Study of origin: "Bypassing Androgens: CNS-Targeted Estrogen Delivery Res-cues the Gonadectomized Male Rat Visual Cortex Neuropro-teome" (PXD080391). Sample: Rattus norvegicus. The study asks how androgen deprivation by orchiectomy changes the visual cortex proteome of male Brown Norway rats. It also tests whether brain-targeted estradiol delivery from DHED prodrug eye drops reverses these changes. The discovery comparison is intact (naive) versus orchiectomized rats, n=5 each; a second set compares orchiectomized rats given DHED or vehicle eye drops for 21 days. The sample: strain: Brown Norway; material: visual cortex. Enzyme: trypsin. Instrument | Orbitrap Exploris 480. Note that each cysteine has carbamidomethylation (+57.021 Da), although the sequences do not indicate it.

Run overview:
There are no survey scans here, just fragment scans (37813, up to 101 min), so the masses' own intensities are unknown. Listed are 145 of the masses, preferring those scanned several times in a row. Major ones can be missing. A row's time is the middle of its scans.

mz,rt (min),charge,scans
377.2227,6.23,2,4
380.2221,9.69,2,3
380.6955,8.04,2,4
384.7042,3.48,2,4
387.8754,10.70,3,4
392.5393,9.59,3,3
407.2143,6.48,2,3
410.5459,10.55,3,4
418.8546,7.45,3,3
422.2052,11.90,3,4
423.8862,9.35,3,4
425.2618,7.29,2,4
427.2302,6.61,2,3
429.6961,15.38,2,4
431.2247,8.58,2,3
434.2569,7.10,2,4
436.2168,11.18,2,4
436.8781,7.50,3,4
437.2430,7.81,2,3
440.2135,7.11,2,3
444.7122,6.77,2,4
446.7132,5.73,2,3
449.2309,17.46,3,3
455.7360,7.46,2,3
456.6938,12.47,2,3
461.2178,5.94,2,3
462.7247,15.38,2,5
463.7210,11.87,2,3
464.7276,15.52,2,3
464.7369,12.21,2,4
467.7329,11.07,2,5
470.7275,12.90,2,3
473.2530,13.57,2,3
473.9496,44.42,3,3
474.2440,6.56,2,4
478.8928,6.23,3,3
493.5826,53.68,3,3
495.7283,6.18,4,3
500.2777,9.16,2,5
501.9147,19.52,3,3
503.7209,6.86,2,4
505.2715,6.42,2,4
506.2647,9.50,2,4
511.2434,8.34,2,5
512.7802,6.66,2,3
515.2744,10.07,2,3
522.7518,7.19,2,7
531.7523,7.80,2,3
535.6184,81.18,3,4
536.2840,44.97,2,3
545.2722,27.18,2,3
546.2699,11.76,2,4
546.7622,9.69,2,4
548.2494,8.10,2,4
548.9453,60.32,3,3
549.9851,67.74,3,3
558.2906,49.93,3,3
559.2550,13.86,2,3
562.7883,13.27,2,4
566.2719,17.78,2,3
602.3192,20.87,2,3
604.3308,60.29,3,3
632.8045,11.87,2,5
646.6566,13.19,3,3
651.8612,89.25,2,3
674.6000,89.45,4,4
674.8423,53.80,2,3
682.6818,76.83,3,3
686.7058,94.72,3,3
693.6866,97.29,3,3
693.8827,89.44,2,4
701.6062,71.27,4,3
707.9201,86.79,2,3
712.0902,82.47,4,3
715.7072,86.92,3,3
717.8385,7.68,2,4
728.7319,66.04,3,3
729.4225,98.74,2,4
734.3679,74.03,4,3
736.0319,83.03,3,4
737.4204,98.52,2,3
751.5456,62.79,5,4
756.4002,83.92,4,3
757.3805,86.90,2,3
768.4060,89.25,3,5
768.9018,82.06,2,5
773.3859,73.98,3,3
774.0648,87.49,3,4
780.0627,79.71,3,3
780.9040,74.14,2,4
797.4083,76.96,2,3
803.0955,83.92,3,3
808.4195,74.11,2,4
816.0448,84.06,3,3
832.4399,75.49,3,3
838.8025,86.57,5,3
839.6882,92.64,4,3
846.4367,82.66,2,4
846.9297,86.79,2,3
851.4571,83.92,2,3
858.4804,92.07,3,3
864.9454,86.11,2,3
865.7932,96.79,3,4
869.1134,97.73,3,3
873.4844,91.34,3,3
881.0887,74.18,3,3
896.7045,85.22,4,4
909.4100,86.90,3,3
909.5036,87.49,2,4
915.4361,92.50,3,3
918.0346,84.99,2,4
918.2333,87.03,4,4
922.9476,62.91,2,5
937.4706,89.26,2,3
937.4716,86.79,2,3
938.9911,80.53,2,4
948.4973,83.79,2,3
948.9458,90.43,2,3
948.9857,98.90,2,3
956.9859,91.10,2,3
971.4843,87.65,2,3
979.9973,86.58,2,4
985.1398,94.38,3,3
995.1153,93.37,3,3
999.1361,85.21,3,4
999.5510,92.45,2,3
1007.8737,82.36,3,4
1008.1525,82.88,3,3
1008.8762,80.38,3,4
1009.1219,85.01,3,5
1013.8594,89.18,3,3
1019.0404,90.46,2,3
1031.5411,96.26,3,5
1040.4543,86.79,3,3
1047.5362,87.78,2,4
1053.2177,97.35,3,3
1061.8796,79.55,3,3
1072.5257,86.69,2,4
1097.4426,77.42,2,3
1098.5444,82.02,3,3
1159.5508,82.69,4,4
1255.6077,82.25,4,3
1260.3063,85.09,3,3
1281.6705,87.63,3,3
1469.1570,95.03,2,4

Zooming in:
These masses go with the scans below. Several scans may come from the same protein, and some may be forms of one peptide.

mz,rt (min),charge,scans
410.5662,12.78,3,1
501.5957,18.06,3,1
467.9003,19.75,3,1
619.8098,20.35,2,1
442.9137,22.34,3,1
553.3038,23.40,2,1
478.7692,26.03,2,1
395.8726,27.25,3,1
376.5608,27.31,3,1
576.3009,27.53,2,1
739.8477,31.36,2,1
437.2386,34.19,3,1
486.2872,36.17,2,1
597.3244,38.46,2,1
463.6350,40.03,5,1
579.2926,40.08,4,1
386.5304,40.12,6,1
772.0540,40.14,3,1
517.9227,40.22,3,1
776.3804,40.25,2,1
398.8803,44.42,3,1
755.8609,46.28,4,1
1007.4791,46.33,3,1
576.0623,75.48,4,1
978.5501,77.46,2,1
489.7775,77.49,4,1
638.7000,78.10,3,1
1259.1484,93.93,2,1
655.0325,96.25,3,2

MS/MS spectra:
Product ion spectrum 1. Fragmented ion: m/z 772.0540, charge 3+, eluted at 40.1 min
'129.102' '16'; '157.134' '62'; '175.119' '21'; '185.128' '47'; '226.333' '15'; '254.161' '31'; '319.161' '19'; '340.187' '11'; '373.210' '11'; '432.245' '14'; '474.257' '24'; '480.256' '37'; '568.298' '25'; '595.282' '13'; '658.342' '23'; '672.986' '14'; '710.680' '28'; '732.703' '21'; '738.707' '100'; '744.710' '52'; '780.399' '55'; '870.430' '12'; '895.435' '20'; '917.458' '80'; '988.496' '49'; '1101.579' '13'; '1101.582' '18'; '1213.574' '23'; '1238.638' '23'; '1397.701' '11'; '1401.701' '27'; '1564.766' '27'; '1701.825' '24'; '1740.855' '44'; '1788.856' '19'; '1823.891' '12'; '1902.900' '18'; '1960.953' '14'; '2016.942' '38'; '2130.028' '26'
Best hit: ALLNNSHYYHLAHGKDFASR
Match confidence: 0.99
Could also be: none
Source protein: Dihydrolipoyl dehydrogenase, mitochondrial (Dld, Q6P6R2)
Explained peaks: a2 = 157.134, y1 = 175.119, b2 = 185.128, y4 = 480.256, y5 = 595.282, y17+++ = 672.986, y18+++ = 710.680, y7 = 780.399, b8-H2O = 895.435, y8 = 917.458, y9 = 988.496, y10 = 1101.579, b10 = 1213.574, y11 = 1238.638, b12 = 1397.701, y12 = 1401.701, y13 = 1564.766, y14 = 1701.825, y15 = 1788.856, y16 = 1902.900, y17 = 2016.942, y18 = 2130.028

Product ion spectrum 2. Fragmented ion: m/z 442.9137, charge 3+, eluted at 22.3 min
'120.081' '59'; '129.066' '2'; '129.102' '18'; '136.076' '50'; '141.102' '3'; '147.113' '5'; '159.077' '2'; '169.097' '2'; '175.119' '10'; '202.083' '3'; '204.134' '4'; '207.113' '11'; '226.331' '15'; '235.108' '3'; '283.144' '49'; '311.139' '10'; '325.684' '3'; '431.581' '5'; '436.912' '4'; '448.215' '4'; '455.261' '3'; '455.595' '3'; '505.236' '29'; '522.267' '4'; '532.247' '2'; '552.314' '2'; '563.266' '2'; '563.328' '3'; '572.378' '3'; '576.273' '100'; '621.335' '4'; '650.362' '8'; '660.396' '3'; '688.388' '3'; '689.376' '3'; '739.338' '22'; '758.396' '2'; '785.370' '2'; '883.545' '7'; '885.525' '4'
Best hit: QNKVVHVNGFGK
Match confidence: 0.90
Could also be: none
Source protein: Dihydrolipoyl dehydrogenase, mitochondrial (Dld, Q6P6R2)
Explained peaks: imm F = 120.081, y1-H2O = 129.102, y1 = 147.113, y2 = 204.134, parent-H2O+++ = 436.912, y5-NH3 = 505.236, y5 = 522.267, b5-NH3 = 552.314, y6 = 621.335, b6-H2O = 688.388, b6-NH3 = 689.376, y7 = 758.396

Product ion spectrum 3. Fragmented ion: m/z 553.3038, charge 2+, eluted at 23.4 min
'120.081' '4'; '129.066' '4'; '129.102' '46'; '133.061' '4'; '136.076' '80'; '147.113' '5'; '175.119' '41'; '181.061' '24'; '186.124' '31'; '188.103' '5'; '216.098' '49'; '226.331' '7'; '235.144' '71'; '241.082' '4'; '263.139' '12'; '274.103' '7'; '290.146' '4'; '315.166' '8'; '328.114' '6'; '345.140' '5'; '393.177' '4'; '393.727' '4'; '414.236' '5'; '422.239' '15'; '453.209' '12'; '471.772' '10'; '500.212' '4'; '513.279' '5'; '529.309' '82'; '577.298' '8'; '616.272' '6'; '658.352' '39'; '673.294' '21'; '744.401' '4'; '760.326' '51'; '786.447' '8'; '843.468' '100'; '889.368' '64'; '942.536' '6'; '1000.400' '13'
Best hit: YVGKEPSGLR
Match confidence: 0.99
Could also be: none
Source protein: Glutaminase kidney isoform, mitochondrial (Gls, P13264)
Explained peaks: imm Y = 136.076, y1 = 175.119, int(GK) = 186.124, a2 = 235.144, b2 = 263.139, int(GKE) = 315.166, y7++ = 393.727, int(VGKE) = 414.236, y8++ = 422.239, y9++ = 471.772, y5 = 529.309, b5 = 577.298, y6 = 658.352, y7 = 786.447, y8 = 843.468, y9 = 942.536
Apparently also in the isolation window: SQESGYYDR (2+), giving b2 = 216.098, y2 = 290.146, b3 = 345.140, y3 = 453.209, y4 = 616.272, y5 = 673.294, y6 = 760.326, y7 = 889.368

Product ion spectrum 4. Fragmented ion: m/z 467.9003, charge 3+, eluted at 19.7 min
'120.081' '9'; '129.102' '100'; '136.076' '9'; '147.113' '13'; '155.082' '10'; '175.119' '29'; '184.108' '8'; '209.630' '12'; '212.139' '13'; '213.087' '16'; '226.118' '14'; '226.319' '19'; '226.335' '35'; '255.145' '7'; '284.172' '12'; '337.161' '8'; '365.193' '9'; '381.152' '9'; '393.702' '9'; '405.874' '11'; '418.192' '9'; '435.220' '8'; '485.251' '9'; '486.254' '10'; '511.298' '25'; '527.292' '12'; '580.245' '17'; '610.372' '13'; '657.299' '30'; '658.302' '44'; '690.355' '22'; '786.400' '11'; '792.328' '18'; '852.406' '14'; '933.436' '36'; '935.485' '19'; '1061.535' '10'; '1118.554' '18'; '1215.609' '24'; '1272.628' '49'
Best hit: AQHQDPDVGGLHK
Match confidence: 0.90
Could also be: none
Source protein: DnaJ heat shock protein family (Hsp40) member B2 (Dnajb2, A0A8I6A3U5)
Explained peaks: y1-H2O = 129.102, y1 = 147.113, y2 = 284.172, b3 = 337.161, y5 = 511.298, b5 = 580.245, y6 = 610.372, b7 = 792.328

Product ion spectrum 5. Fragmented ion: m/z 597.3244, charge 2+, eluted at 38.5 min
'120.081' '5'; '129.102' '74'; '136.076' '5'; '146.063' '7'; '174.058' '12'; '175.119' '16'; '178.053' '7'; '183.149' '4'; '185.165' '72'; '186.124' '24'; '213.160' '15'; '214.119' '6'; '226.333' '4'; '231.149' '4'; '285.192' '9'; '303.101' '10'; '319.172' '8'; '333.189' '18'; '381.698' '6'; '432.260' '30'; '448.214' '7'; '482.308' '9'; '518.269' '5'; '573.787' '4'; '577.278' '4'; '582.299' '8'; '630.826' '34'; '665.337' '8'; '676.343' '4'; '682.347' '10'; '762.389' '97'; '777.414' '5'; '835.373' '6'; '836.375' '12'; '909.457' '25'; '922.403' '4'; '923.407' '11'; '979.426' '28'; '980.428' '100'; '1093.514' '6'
Best hit: VGKFPFAANSR
Match confidence: 0.99
Could also be: none
Source protein: Dihydrolipoyl dehydrogenase, mitochondrial (Dld, Q6P6R2)
Explained peaks: imm F = 120.081, a2 = 129.102, y1 = 175.119, b3 = 285.192, y7++ = 381.698, b4 = 432.260, y5 = 518.269, y6 = 665.337, y7 = 762.389, y8 = 909.457

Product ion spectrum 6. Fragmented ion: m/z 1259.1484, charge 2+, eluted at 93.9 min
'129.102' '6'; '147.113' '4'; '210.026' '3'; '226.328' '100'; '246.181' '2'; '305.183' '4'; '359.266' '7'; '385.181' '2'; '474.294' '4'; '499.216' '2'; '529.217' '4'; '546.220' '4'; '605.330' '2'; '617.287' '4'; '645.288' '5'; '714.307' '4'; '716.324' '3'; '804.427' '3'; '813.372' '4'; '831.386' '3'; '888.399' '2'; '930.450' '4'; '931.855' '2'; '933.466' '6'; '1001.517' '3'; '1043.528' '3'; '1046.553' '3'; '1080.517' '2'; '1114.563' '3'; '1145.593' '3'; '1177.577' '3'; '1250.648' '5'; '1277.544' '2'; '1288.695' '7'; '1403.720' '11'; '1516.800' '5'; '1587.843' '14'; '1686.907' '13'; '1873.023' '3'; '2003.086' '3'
Best hit: LDNSSGASVVAIDNKIEQAMDLVK
Match confidence: 0.99
Could also be: none
Source protein: a variant or close relative of TSC22 domain family protein 1 (Tsc22d1, P62501)
Explained peaks: y1-H2O = 129.102, y1 = 147.113, y2 = 246.181, y3 = 359.266, y4 = 474.294, b5-H2O = 499.216, y5 = 605.330, a7 = 617.287, b7 = 645.288, b8-H2O = 714.307, y7 = 804.427, b9-H2O = 813.372, b9 = 831.386, b10 = 930.450, y8 = 933.466, y9 = 1046.553, b12 = 1114.563, b23-NH3++ = 1177.577, parent-NH3++ = 1250.648, y11 = 1288.695, y12 = 1403.720, y13 = 1516.800, y14 = 1587.843, y15 = 1686.907, y17 = 1873.023

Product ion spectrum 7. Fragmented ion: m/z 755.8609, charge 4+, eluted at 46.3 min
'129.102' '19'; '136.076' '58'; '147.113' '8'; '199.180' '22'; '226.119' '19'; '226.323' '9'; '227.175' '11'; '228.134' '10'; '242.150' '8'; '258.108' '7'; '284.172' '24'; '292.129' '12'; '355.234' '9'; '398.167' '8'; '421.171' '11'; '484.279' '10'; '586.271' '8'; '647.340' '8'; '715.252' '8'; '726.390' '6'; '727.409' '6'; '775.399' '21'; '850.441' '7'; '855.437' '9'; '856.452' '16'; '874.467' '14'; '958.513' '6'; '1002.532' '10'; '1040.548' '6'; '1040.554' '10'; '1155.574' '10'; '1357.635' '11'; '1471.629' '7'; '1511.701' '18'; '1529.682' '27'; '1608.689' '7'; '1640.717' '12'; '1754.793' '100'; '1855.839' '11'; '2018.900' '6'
Best hit: ILQEYQVQYTPQGDSDDGKENQTVHK
Match confidence: 0.99
Could also be: none
Source protein: Glutaminase kidney isoform, mitochondrial (Gls, P13264)
Explained peaks: y1-H2O = 129.102, imm Y = 136.076, y1 = 147.113, a2 = 199.180, int(PQ) = 226.119, b2 = 227.175, int(QV) = 228.134, int(LQ) = 242.150, int(QE) = 258.108, y2 = 284.172, int(YQ) = 292.129, b3 = 355.234, int(PQGD) = 398.167, int(QEY) = 421.171, b4 = 484.279, b5 = 647.340, y6 = 726.390, b6 = 775.399, y7 = 855.437, b7-H2O = 856.452, b7 = 874.467, b8 = 1002.532, y9 = 1040.548, y10 = 1155.574, y12 = 1357.635, y14 = 1529.682, y15-NH3 = 1640.717, y16 = 1754.793, y17 = 1855.839, y18 = 2018.900

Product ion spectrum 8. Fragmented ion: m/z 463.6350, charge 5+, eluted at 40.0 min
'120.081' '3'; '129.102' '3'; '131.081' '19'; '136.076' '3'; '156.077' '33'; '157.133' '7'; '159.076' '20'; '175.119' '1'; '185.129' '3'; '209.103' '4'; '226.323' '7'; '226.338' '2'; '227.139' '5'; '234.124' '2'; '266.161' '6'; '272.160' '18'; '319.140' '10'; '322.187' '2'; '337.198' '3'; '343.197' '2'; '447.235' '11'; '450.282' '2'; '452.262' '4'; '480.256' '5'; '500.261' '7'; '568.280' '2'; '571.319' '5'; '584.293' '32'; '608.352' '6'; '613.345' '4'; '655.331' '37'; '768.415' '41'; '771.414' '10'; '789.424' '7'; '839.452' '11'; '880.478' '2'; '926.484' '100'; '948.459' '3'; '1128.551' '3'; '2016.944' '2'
Same neutral mass as scan 1, in a different charge state and at about the same time. Shared peaks include scan 1's b2, y1, y4 and y17.
Best hit: ALLNNSHYYHLAHGKDFASR
Match confidence: 0.60
Could also be: none
Source protein: Dihydrolipoyl dehydrogenase, mitochondrial (Dld, Q6P6R2), if the peptide is right
Explained peaks: imm F = 120.081, imm Y = 136.076, a2 = 157.133, y1 = 175.119, b2 = 185.129, y4 = 480.256, b11-NH3++ = 655.331, y17 = 2016.944

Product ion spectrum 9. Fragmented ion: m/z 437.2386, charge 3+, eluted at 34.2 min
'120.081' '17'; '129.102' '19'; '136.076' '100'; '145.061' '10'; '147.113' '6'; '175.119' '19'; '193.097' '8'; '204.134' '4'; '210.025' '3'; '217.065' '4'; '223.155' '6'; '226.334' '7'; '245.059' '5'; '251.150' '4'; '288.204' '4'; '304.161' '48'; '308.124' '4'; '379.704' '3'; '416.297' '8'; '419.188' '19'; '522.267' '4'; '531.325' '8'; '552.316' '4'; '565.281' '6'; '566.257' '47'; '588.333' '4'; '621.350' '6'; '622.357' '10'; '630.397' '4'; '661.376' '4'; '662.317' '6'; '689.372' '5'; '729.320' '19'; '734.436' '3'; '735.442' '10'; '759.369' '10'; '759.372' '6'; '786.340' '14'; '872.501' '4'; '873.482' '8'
Relative to scan 2, this peptide measures about 17.03 Da lighter. Shared peaks include scan 2's y1, y2 and y5.
Best hit: (pyro)-QNKVVHVNGFGK
Match confidence: 0.90
Could also be: none
Source protein: Dihydrolipoyl dehydrogenase, mitochondrial (Dld, Q6P6R2)
Explained peaks: imm F = 120.081, y1-H2O = 129.102, y1 = 147.113, y2 = 204.134, y7++ = 379.704, y5 = 522.267, b5 = 552.316, a6 = 661.376, b6 = 689.372
Apparently also in the isolation window: SGYFDER (2+), giving b2 = 145.061, y1 = 175.119, y2 = 304.161, b3 = 308.124, y3 = 419.188, y4 = 566.257, y5 = 729.320, y6 = 786.340

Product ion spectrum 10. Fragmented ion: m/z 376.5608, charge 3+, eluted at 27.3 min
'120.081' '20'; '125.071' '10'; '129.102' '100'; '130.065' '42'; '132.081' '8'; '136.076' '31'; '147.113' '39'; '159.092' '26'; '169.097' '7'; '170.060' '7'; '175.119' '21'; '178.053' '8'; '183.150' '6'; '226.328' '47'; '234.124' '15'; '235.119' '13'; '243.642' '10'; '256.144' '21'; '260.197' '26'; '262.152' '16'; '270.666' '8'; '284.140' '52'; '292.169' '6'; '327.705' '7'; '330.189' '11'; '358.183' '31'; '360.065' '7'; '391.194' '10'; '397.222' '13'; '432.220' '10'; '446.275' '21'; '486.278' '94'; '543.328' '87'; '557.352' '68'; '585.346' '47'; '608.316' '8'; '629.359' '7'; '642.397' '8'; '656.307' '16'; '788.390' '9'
Best hit: RGSGKVPWLK
Match confidence: 0.99
Could also be: none
Source protein: Myelin basic protein (Mbp, P02688)
Explained peaks: y1-H2O = 129.102, y1 = 147.113, imm W = 159.092, b5++ = 243.642, int(PW-CO) = 256.144, y2 = 260.197, int(PW) = 284.140, a4 = 330.189, b4 = 358.183, int(PWL) = 397.222, y3 = 446.275, b5 = 486.278, y4 = 543.328, a6 = 557.352, b6 = 585.346, y5 = 642.397

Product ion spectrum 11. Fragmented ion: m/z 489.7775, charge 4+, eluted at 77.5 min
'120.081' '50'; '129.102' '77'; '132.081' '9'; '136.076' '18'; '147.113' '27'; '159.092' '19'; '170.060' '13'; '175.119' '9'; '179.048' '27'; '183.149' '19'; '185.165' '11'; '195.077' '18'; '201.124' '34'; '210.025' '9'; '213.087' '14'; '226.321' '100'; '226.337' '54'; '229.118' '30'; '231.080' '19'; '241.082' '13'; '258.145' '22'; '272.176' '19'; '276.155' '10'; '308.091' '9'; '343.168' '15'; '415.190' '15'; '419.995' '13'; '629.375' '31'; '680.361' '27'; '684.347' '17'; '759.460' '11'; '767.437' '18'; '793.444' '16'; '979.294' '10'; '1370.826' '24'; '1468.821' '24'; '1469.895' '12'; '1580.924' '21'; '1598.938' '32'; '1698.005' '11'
Best hit: EEVEVLKEQIKELIEK
Match confidence: 0.99
Could also be: none
Source protein: TSC22 domain family protein 1 (Tsc22d1, P62501)
Explained peaks: y1-H2O = 129.102, y1 = 147.113, b2-H2O = 241.082, y2-H2O = 258.145, y2 = 276.155, y10++ = 629.375, y6 = 759.460, y11 = 1370.826, y12 = 1469.895, y13-H2O = 1580.924, y13 = 1598.938, y14 = 1698.005

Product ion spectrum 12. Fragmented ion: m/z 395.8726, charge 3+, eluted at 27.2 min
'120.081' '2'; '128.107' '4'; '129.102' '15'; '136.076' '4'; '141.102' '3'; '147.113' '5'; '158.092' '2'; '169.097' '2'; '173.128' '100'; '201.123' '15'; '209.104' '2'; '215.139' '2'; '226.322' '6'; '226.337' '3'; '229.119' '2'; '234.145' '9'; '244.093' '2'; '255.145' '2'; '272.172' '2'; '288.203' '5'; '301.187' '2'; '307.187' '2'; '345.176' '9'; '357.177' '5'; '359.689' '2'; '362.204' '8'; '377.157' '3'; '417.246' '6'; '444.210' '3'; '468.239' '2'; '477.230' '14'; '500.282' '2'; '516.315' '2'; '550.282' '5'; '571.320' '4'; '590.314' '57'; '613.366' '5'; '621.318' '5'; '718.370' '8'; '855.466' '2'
Best hit: KMAHPAMFPR
Match confidence: 0.90
Could also be: none
Source protein: TSC22 domain family protein 1 (Tsc22d1, P62501)
Explained peaks: imm F = 120.081, y1-NH3 = 158.092, y2-NH3 = 255.145, y2 = 272.172, y6++ = 359.689, b4 = 468.239, y4 = 550.282, y5 = 621.318, y6 = 718.370

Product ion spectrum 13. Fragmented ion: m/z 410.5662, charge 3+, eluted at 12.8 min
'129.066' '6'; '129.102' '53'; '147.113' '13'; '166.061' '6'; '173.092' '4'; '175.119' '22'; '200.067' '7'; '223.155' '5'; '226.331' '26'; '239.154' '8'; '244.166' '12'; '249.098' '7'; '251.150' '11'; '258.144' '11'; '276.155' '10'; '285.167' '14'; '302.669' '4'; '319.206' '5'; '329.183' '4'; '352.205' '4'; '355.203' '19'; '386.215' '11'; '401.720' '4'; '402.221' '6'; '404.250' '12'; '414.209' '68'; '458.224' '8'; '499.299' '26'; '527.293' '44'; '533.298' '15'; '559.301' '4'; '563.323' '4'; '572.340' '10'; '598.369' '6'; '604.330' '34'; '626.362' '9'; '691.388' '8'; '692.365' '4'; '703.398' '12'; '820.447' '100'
Best hit: RQEIVAEKEK
Match confidence: 0.99
Could also be: none
Source protein: Coronin (Coro1c, A6J220)
Explained peaks: y1-H2O = 129.102, y1 = 147.113, y2-H2O = 258.144, y2 = 276.155, b2 = 285.167, y5++ = 302.669, int(AEK) = 329.183, y6++ = 352.205, a3 = 386.215, y3 = 404.250, b3 = 414.209, int(AEKE) = 458.224, a4 = 499.299, b4 = 527.293, y4 = 533.298, a5 = 598.369, y5 = 604.330, b5 = 626.362, y6 = 703.398

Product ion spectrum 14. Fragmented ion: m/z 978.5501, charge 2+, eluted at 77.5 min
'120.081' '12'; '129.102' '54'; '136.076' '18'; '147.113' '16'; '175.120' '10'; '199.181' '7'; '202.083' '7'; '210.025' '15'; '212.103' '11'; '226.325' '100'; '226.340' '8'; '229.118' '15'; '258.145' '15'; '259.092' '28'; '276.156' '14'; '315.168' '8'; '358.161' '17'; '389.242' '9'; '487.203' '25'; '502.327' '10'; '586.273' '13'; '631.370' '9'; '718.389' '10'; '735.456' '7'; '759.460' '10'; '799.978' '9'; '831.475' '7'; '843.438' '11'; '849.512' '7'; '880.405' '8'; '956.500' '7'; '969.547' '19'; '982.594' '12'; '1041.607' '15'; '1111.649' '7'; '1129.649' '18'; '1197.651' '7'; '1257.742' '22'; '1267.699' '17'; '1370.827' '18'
The same neutral mass as scan 11, in a different charge state and at about the same time. The peaks in common include scan 11's y1, y2, y6 and y11.
Best hit: EEVEVLKEQIKELIEK
Match confidence: 0.99
Could also be: none
Source protein: TSC22 domain family protein 1 (Tsc22d1, P62501)
Explained peaks: y1-H2O = 129.102, y1 = 147.113, int(EV) = 229.118, y2-H2O = 258.145, b2 = 259.092, y2 = 276.156, b3 = 358.161, y3 = 389.242, b4 = 487.203, y4 = 502.327, b5 = 586.273, y5 = 631.370, y12++ = 735.456, y6 = 759.460, y13++ = 799.978, y14++ = 849.512, b8 = 956.500, parent-H2O++ = 969.547, y8-H2O = 982.594, y9-H2O = 1111.649, y9 = 1129.649, b10 = 1197.651, y10 = 1257.742, y11 = 1370.827

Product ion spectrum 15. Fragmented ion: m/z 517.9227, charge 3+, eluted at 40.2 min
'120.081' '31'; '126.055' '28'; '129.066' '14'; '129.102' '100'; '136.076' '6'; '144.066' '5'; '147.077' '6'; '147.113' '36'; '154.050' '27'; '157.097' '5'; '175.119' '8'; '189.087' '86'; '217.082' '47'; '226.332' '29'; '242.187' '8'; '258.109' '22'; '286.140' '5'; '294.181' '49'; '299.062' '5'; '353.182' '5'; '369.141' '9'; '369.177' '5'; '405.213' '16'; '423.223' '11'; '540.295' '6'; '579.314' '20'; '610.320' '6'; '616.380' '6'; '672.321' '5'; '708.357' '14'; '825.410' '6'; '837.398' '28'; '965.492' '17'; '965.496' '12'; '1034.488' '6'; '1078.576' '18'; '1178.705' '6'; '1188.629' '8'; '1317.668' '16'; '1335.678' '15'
Best hit: SEEQLKEEGVEFK
Match confidence: 0.99
Could also be: none
Source protein: Dihydrolipoyl dehydrogenase, mitochondrial (Dld, Q6P6R2)
Explained peaks: imm F = 120.081, y1-H2O = 129.102, y1 = 147.113, int(GV) = 157.097, a2 = 189.087, b2 = 217.082, int(LK) = 242.187, int(EQ) = 258.109, int(EGV) = 286.140, y2 = 294.181, y3-H2O = 405.213, y3 = 423.223, y5 = 579.314, y6 = 708.357, y7 = 837.398, y8 = 965.492, y9 = 1078.576, y10-H2O = 1188.629, y11-H2O = 1317.668, y11 = 1335.678

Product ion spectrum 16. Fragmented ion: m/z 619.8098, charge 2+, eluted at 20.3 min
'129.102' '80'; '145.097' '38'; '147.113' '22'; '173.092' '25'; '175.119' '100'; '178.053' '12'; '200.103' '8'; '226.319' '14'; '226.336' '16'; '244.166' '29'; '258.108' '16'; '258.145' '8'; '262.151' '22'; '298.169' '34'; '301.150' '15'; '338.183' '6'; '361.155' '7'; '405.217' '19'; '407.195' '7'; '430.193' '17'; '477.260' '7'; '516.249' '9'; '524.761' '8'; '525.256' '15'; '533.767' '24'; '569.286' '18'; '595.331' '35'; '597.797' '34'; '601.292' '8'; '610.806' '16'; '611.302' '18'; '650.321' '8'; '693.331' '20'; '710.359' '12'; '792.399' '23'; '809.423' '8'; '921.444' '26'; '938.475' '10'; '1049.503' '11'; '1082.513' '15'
Best hit: TAQEVDTYRR
Match confidence: 0.99
Could also be: none
Source protein: Probable ATP-dependent RNA helicase DDX5 (Ddx5, A0A8I6G4Y3)
Explained peaks: a2 = 145.097, b2 = 173.092, y1 = 175.119, int(AQ) = 200.103, int(QE) = 258.108, b3 = 301.150, y6++ = 405.217, b4 = 430.193, y3-NH3 = 477.260, y8-H2O++ = 524.761, y8-NH3++ = 525.256, y8++ = 533.767, y9++ = 569.286, y4 = 595.331, parent-H2O++ = 610.806, parent-NH3++ = 611.302, y5-NH3 = 693.331, y5 = 710.359, y6-NH3 = 792.399, y6 = 809.423, y7-NH3 = 921.444, y7 = 938.475, y8-NH3 = 1049.503

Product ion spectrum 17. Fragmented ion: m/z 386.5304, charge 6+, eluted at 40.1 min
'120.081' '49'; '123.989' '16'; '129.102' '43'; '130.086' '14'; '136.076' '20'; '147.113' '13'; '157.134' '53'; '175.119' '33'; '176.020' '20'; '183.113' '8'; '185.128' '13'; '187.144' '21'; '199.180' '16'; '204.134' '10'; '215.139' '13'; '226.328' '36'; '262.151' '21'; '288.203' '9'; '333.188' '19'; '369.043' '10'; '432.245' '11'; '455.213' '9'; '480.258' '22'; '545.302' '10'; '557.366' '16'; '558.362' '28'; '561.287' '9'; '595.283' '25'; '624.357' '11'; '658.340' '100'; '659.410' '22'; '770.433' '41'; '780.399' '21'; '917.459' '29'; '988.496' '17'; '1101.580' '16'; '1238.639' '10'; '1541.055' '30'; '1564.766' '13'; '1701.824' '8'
Same neutral mass as scan 1, in a different charge state and at about the same time. Shared peaks include that scan's y5, y7, y8, y9, y10, y11, y13 and y14.
Best hit: ALLNNSHYYHLAHGKDFASR
Match confidence: 0.99
Could also be: none
Source protein: Dihydrolipoyl dehydrogenase, mitochondrial (Dld, Q6P6R2)
Explained peaks: imm F = 120.081, imm Y = 136.076, a2 = 157.134, y1 = 175.119, b2 = 185.128, y2 = 262.151, y3 = 333.188, y4 = 480.258, y5 = 595.283, y7 = 780.399, y8 = 917.459, y9 = 988.496, y10 = 1101.580, y11 = 1238.639, y13 = 1564.766, y14 = 1701.824

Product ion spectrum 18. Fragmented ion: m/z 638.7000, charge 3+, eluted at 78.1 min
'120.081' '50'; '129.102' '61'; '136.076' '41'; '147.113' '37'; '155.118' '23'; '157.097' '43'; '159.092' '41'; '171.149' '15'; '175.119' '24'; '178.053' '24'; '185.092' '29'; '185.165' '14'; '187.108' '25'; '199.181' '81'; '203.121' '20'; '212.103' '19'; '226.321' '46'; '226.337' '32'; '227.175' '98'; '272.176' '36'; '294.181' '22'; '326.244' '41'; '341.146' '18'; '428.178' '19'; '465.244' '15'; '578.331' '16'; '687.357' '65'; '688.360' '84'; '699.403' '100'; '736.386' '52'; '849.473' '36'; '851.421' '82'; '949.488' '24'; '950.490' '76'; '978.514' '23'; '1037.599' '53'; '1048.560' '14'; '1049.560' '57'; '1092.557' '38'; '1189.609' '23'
Best hit: WLVIDHIPAAVPTVTGPK
Match confidence: 0.60
Could also be: none
Source protein: Coiled-coil and C2 domain-containing protein 1A (Cc2d1a, Q66HA5), if the peptide is right
Explained peaks: y1-H2O = 129.102, y1 = 147.113, imm W = 159.092, a2 = 272.176, y7 = 699.403, y11 = 1037.599
Apparently also in the isolation window: SPNELVDDLFK (2+), giving b2 = 185.092, y2 = 294.181, b4 = 428.178, y6 = 736.386, y7 = 849.473, y8 = 978.514, y9 = 1092.557, y10 = 1189.609

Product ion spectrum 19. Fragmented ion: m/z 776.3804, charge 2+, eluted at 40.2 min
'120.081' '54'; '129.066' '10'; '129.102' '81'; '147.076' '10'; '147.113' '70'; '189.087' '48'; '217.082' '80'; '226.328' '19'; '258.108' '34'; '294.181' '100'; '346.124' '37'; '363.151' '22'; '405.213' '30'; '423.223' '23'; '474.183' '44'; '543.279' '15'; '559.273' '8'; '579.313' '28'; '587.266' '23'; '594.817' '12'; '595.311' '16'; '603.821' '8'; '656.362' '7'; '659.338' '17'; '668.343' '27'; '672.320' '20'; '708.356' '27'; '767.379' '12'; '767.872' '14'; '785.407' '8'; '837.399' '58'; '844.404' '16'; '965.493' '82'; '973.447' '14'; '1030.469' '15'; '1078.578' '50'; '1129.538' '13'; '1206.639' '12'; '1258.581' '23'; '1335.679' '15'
Same neutral mass as scan 15, at another charge and at about the same time. Shared peaks include scan 15's y2, y3, y5, y6, y7, y8, y9 and y11.
Best hit: SEEQLKEEGVEFK
Match confidence: 0.99
Could also be: none
Source protein: Dihydrolipoyl dehydrogenase, mitochondrial (Dld, Q6P6R2)
Explained peaks: imm F = 120.081, y1-H2O = 129.102, y1 = 147.113, a2 = 189.087, b2 = 217.082, int(EQ) = 258.108, y2 = 294.181, b3 = 346.124, y3-H2O = 405.213, y3 = 423.223, b4 = 474.183, a5 = 559.273, y5 = 579.313, b5 = 587.266, y10-H2O++ = 594.817, y10-NH3++ = 595.311, y10++ = 603.821, y11-H2O++ = 659.338, y11++ = 668.343, y6 = 708.356, parent-H2O++ = 767.379, parent-NH3++ = 767.872, y7 = 837.399, b7 = 844.404, y8 = 965.493, b8 = 973.447, b9 = 1030.469, y9 = 1078.578, b10 = 1129.538, y10 = 1206.639, b11 = 1258.581, y11 = 1335.679

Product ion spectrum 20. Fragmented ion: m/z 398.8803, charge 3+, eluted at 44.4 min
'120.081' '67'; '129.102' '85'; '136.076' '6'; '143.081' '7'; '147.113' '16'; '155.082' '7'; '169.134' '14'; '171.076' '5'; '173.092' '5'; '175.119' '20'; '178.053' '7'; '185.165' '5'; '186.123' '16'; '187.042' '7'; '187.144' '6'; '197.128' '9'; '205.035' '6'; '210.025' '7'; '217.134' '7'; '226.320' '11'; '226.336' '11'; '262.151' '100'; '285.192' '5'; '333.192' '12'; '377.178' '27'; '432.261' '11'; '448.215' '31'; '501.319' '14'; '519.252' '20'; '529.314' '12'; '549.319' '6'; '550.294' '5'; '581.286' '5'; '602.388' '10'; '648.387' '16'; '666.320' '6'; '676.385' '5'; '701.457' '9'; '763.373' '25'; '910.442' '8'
Compared with scan 5, this peptide measures about 0.98 Da heavier. Recurring here: scan 5's b3, b4 and y1. Moved by the same mass: that scan's y5 to 519.252, y6 to 666.320, y7 to 763.373, y8 to 910.442.
Best hit: VGKFPFAAN(deam)SR
Match confidence: 0.99
Could also be: none
Source protein: Dihydrolipoyl dehydrogenase, mitochondrial (Dld, Q6P6R2)
Explained peaks: imm F = 120.081, a2 = 129.102, int(AA) = 143.081, y1 = 175.119, int(GK) = 186.123, y2 = 262.151, b3 = 285.192, int(GKF) = 333.192, y3 = 377.178, b4 = 432.261, y4 = 448.215, a5 = 501.319, y5 = 519.252, b5 = 529.314, a6 = 648.387, y6 = 666.320, b6 = 676.385, y7 = 763.373, y8 = 910.442

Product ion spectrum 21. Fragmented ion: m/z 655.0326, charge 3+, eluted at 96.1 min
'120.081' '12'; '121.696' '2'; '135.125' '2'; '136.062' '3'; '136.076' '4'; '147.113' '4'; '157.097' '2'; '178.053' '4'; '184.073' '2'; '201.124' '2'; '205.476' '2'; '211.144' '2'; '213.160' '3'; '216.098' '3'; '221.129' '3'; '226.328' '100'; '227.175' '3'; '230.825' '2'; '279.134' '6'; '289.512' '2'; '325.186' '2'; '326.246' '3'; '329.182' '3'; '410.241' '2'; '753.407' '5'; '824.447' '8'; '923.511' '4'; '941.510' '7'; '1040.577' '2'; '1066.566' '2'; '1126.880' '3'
Best hit: IPNIFAIGDVVAGPMLAHK
Match confidence: 0.90
Could also be: none
Source protein: Dihydrolipoyl dehydrogenase, mitochondrial (Dld, Q6P6R2)
Explained peaks: imm F = 120.081, y1 = 147.113, b2 = 211.144, b3 = 325.186, y7 = 753.407, y8 = 824.447, y9 = 923.511, b9 = 941.510, b10 = 1040.577

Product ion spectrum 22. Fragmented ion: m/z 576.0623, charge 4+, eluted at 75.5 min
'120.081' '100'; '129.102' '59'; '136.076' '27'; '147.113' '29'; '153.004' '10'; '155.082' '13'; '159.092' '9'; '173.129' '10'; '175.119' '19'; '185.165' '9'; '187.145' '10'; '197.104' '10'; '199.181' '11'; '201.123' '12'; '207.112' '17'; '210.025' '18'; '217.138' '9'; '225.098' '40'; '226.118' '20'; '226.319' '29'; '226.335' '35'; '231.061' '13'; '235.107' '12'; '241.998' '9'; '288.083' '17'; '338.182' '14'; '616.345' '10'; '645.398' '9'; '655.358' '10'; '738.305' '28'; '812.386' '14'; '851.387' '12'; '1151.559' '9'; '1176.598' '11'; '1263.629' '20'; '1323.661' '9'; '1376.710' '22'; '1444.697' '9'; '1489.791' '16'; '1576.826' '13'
Best hit: SHLMYAVREEVEVLKEQIK
Match confidence: 0.90
Could also be: none
Source protein: TSC22 domain family protein 1 (Tsc22d1, P62501)
Explained peaks: y1-H2O = 129.102, imm Y = 136.076, y1 = 147.113, a2 = 197.104, b2 = 225.098, b3 = 338.182, y5 = 645.398, y16+++ = 655.358, b12 = 1444.697

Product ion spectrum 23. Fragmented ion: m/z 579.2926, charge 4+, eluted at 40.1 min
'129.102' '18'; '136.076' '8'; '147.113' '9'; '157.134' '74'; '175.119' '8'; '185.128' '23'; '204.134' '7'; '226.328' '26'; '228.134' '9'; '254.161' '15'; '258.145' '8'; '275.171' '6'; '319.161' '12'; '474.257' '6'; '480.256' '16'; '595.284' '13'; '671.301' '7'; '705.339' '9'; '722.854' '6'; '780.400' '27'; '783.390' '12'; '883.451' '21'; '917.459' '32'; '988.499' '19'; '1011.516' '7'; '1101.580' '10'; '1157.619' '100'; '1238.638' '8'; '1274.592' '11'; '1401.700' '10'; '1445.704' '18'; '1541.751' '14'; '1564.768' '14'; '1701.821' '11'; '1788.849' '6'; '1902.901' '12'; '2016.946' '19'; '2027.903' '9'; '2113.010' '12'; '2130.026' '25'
Same neutral mass as scan 1, at another charge and at about the same time. Shared peaks include scan 1's y11, y12, y13, y14, y15, y16, y17 and y18.
Best hit: ALLNNSHYYHLAHGKDFASR
Match confidence: 0.99
Could also be: none
Source protein: Dihydrolipoyl dehydrogenase, mitochondrial (Dld, Q6P6R2)
Explained peaks: imm Y = 136.076, a2 = 157.134, y1 = 175.119, b2 = 185.128, int(LN) = 228.134, y4 = 480.256, y5 = 595.284, y7 = 780.400, y8 = 917.459, y9 = 988.499, y10 = 1101.580, y11 = 1238.638, y12 = 1401.700, y13 = 1564.768, y14 = 1701.821, y15 = 1788.849, y16 = 1902.901, y17 = 2016.946, y18-NH3 = 2113.010, y18 = 2130.026

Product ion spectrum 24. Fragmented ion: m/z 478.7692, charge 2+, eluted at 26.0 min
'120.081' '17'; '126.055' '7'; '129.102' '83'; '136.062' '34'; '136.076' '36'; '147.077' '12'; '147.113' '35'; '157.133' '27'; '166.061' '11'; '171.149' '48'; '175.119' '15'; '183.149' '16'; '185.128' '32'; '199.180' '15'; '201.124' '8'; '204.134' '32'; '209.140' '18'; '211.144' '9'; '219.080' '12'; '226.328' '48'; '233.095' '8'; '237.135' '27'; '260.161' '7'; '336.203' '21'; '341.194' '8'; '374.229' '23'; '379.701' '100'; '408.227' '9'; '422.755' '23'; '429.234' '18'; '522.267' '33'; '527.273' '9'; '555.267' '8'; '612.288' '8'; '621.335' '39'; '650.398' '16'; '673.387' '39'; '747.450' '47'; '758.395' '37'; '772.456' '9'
Relative to scan 2, this peptide measures about 370.20 Da lighter. Shared peaks include scan 2's y1, y2, y5, y6 and y7.
Best hit: VVHVNGFGK
Match confidence: 0.99
Could also be: none
Source protein: Dihydrolipoyl dehydrogenase, mitochondrial (Dld, Q6P6R2)
Explained peaks: imm F = 120.081, y1-H2O = 129.102, y1 = 147.113, a2 = 171.149, y2 = 204.134, b3 = 336.203, y7++ = 379.701, y4 = 408.227, y8++ = 429.234, y5 = 522.267, y6 = 621.335, y7 = 758.395

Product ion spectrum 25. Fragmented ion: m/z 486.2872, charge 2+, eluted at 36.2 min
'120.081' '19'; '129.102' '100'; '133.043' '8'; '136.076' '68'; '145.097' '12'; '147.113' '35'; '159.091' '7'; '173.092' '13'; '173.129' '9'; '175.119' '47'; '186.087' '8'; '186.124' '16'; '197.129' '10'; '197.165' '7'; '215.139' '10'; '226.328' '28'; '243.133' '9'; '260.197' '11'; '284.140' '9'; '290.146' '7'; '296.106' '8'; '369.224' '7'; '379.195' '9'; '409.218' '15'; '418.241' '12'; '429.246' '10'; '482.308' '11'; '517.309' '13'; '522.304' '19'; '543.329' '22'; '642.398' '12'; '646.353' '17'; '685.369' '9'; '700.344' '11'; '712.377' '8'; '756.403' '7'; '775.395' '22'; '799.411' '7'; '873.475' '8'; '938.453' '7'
Against scan 10, the neutral mass is about 156.10 Da lighter. Recurring here: scan 10's y1, y2, y4 and y5. Moved by the same mass: that scan's b6 to 429.246 (b5 here).
Best hit: GSGKVPWLK
Match confidence: 0.99
Could also be: none
Source protein: Myelin basic protein (Mbp, P02688)
Explained peaks: y1-H2O = 129.102, y1 = 147.113, imm W = 159.091, y2 = 260.197, b5 = 429.246, y4 = 543.329, y5 = 642.398, b7 = 712.377

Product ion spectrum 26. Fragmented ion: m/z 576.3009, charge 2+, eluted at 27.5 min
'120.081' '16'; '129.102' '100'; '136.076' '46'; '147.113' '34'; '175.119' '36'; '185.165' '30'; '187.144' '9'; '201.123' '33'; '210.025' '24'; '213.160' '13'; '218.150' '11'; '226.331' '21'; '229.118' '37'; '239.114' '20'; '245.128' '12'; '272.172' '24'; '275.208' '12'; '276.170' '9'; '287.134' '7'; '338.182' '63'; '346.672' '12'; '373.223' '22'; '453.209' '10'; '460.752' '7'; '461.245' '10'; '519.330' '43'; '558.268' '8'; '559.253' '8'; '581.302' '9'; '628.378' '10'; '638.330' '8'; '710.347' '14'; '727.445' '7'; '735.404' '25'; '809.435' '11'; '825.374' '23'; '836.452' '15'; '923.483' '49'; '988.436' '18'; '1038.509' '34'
Best hit: LDSTSEPFKK
Match confidence: 0.99
Could also be: none
Source protein: TSC22 domain family protein 1 (Tsc22d1, P62501)
Explained peaks: imm F = 120.081, y1-H2O = 129.102, y1 = 147.113, a2 = 201.123, b2 = 229.118, y2 = 275.208, int(PFK) = 373.223, y4 = 519.330, y6 = 735.404, y7 = 836.452, y8 = 923.483, y9 = 1038.509
Apparently also in the isolation window: ITHTGQVYDEKDYR (3+), giving y1 = 175.119, y2 = 338.182, y3 = 453.209, y4 = 581.302, b6 = 638.330, y5 = 710.347, y6 = 825.374, y7 = 988.436

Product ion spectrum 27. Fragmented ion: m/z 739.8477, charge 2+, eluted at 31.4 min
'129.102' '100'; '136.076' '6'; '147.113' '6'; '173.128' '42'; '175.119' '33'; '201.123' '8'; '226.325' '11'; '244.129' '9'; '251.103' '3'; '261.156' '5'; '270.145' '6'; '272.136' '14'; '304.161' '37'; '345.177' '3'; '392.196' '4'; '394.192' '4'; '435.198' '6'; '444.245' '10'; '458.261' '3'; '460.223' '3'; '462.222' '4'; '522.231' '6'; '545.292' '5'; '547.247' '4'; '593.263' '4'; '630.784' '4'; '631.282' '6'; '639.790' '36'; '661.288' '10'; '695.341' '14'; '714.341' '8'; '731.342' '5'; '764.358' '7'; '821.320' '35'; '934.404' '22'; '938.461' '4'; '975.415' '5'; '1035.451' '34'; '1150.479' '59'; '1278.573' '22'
Best hit: SIKDTICNQDER
Match confidence: 0.99
Could also be: none
Source protein: Coronin (Coro1c, A6J220)
Explained peaks: a2 = 173.128, y1 = 175.119, b2 = 201.123, int(KD) = 244.129, y2 = 304.161, int(KDT) = 345.177, b4 = 444.245, int(IKDT) = 458.261, b5 = 545.292, y4 = 547.247, y10-H2O++ = 630.784, y10-NH3++ = 631.282, y10++ = 639.790, y5 = 661.288, parent-NH3++ = 731.342, y6 = 821.320, y7 = 934.404, y8 = 1035.451, y9 = 1150.479, y10 = 1278.573

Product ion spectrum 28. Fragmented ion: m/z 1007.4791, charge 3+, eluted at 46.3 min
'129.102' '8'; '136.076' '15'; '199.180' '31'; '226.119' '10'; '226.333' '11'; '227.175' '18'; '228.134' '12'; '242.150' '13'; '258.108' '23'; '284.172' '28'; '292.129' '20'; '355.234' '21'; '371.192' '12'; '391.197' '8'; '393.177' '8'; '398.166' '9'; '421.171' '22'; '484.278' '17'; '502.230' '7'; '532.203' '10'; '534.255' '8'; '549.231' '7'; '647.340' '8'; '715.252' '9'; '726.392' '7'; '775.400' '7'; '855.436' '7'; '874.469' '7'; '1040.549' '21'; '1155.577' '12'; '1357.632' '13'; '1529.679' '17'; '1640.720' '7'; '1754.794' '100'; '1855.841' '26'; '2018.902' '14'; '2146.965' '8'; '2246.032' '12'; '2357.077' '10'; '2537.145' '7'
Same neutral mass as scan 7, at another charge and at about the same time. Shared peaks include scan 7's y7, y9, y10, y12, y14, y16, y17 and y18.
Best hit: ILQEYQVQYTPQGDSDDGKENQTVHK
Match confidence: 0.99
Could also be: none
Source protein: Glutaminase kidney isoform, mitochondrial (Gls, P13264)
Explained peaks: y1-H2O = 129.102, imm Y = 136.076, a2 = 199.180, int(PQ) = 226.119, b2 = 227.175, int(QV) = 228.134, int(LQ) = 242.150, int(QE) = 258.108, y2 = 284.172, int(YQ) = 292.129, b3 = 355.234, int(LQE) = 371.192, int(YQV) = 391.197, int(QYT) = 393.177, int(PQGD) = 398.166, int(QEY) = 421.171, b4 = 484.278, int(LQEY) = 534.255, int(QEYQ) = 549.231, b5 = 647.340, y6 = 726.392, b6 = 775.400, y7 = 855.436, b7 = 874.469, y9 = 1040.549, y10 = 1155.577, y12 = 1357.632, y14 = 1529.679, y15-NH3 = 1640.720, y16 = 1754.794, y17 = 1855.841, y18 = 2018.902, y19 = 2146.965, y20 = 2246.032, y21-NH3 = 2357.077, b22 = 2537.145

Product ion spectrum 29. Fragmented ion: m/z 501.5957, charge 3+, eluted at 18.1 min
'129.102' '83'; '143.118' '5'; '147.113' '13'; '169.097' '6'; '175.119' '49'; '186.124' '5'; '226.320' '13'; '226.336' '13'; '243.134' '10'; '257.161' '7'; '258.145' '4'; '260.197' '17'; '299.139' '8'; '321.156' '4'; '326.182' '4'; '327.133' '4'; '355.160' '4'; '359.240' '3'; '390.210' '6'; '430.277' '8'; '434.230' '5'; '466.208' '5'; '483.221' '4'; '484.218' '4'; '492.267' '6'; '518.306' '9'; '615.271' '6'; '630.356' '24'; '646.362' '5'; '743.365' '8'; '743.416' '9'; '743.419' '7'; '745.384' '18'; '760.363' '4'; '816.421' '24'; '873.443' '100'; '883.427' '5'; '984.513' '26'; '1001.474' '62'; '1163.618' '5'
Best hit: TTHYGSLPQKSQR
Match confidence: 0.99
Could also be: none
Source protein: Myelin basic protein (Mbp, P02688)
Explained peaks: y1 = 175.119, y3 = 390.210, y11+++ = 434.230, y9-NH3++ = 492.267, y4 = 518.306, y5 = 646.362, y6 = 743.416, b7 = 760.363, y10 = 1163.618

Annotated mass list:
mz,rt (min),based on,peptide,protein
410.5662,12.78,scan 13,RQEIVAEKEK,Coro1c
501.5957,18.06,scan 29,TTHYGSLPQKSQR,Mbp
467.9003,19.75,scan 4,AQHQDPDVGGLHK,Dnajb2
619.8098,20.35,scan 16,TAQEVDTYRR,Ddx5
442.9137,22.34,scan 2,QNKVVHVNGFGK,Dld
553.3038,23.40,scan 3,YVGKEPSGLR,Gls
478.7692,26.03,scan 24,VVHVNGFGK,Dld
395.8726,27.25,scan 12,KMAHPAMFPR,Tsc22d1
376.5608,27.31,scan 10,RGSGKVPWLK,Mbp
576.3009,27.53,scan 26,LDSTSEPFKK,Tsc22d1
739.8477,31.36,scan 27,SIKDTICNQDER,Coro1c
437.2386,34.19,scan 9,(pyro)-QNKVVHVNGFGK,Dld
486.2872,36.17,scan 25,GSGKVPWLK,Mbp
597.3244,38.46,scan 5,VGKFPFAANSR,Dld
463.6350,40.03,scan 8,ALLNNSHYYHLAHGKDFASR (uncertain),"Dld, if the peptide is right"
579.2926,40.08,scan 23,ALLNNSHYYHLAHGKDFASR,Dld
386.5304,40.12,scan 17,ALLNNSHYYHLAHGKDFASR,Dld
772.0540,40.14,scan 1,ALLNNSHYYHLAHGKDFASR,Dld
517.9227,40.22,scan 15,SEEQLKEEGVEFK,Dld
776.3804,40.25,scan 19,SEEQLKEEGVEFK,Dld
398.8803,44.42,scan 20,VGKFPFAAN(deam)SR,Dld
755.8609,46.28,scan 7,ILQEYQVQYTPQGDSDDGKENQTVHK,Gls
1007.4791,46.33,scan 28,ILQEYQVQYTPQGDSDDGKENQTVHK,Gls
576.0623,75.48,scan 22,SHLMYAVREEVEVLKEQIK,Tsc22d1
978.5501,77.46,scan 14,EEVEVLKEQIKELIEK,Tsc22d1
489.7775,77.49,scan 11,EEVEVLKEQIKELIEK,Tsc22d1
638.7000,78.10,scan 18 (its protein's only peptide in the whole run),WLVIDHIPAAVPTVTGPK (uncertain),"Cc2d1a, if the peptide is right (rests on one peptide)"
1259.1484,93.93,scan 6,LDNSSGASVVAIDNKIEQAMDLVK,a variant or close relative of Tsc22d1
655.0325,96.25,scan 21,IPNIFAIGDVVAGPMLAHK,Dld

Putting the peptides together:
- Scans 1, 2, 5, 9, 15, 17, 19, 20, 21, 23 and 24: 6 peptides of Dihydrolipoyl dehydrogenase, mitochondrial (Dld, Q6P6R2). These scans cover residues 90-109, 144-155, 347-365 and 405-428 of its 509 residues. Scan 8 may belong here too.
- Scans 3, 7 and 28: 2 peptides of Glutaminase kidney isoform, mitochondrial (Gls, P13264). These scans cover residues 313-322 and 643-668 of its 674 residues.
- Scans 6, 11, 12, 14, 22 and 26: 5 peptides of TSC22 domain family protein 1 (Tsc22d1, P62501) or of its close relatives.
- Scans 10, 25 and 29: 3 peptides of Myelin basic protein (Mbp, P02688). These scans cover residues 55-64 and 91-103 of its 195 residues.
- Scans 13 and 27: 2 peptides of Coronin (Coro1c, A6J220). These scans cover residues 205-214 and 450-461 of its 474 residues.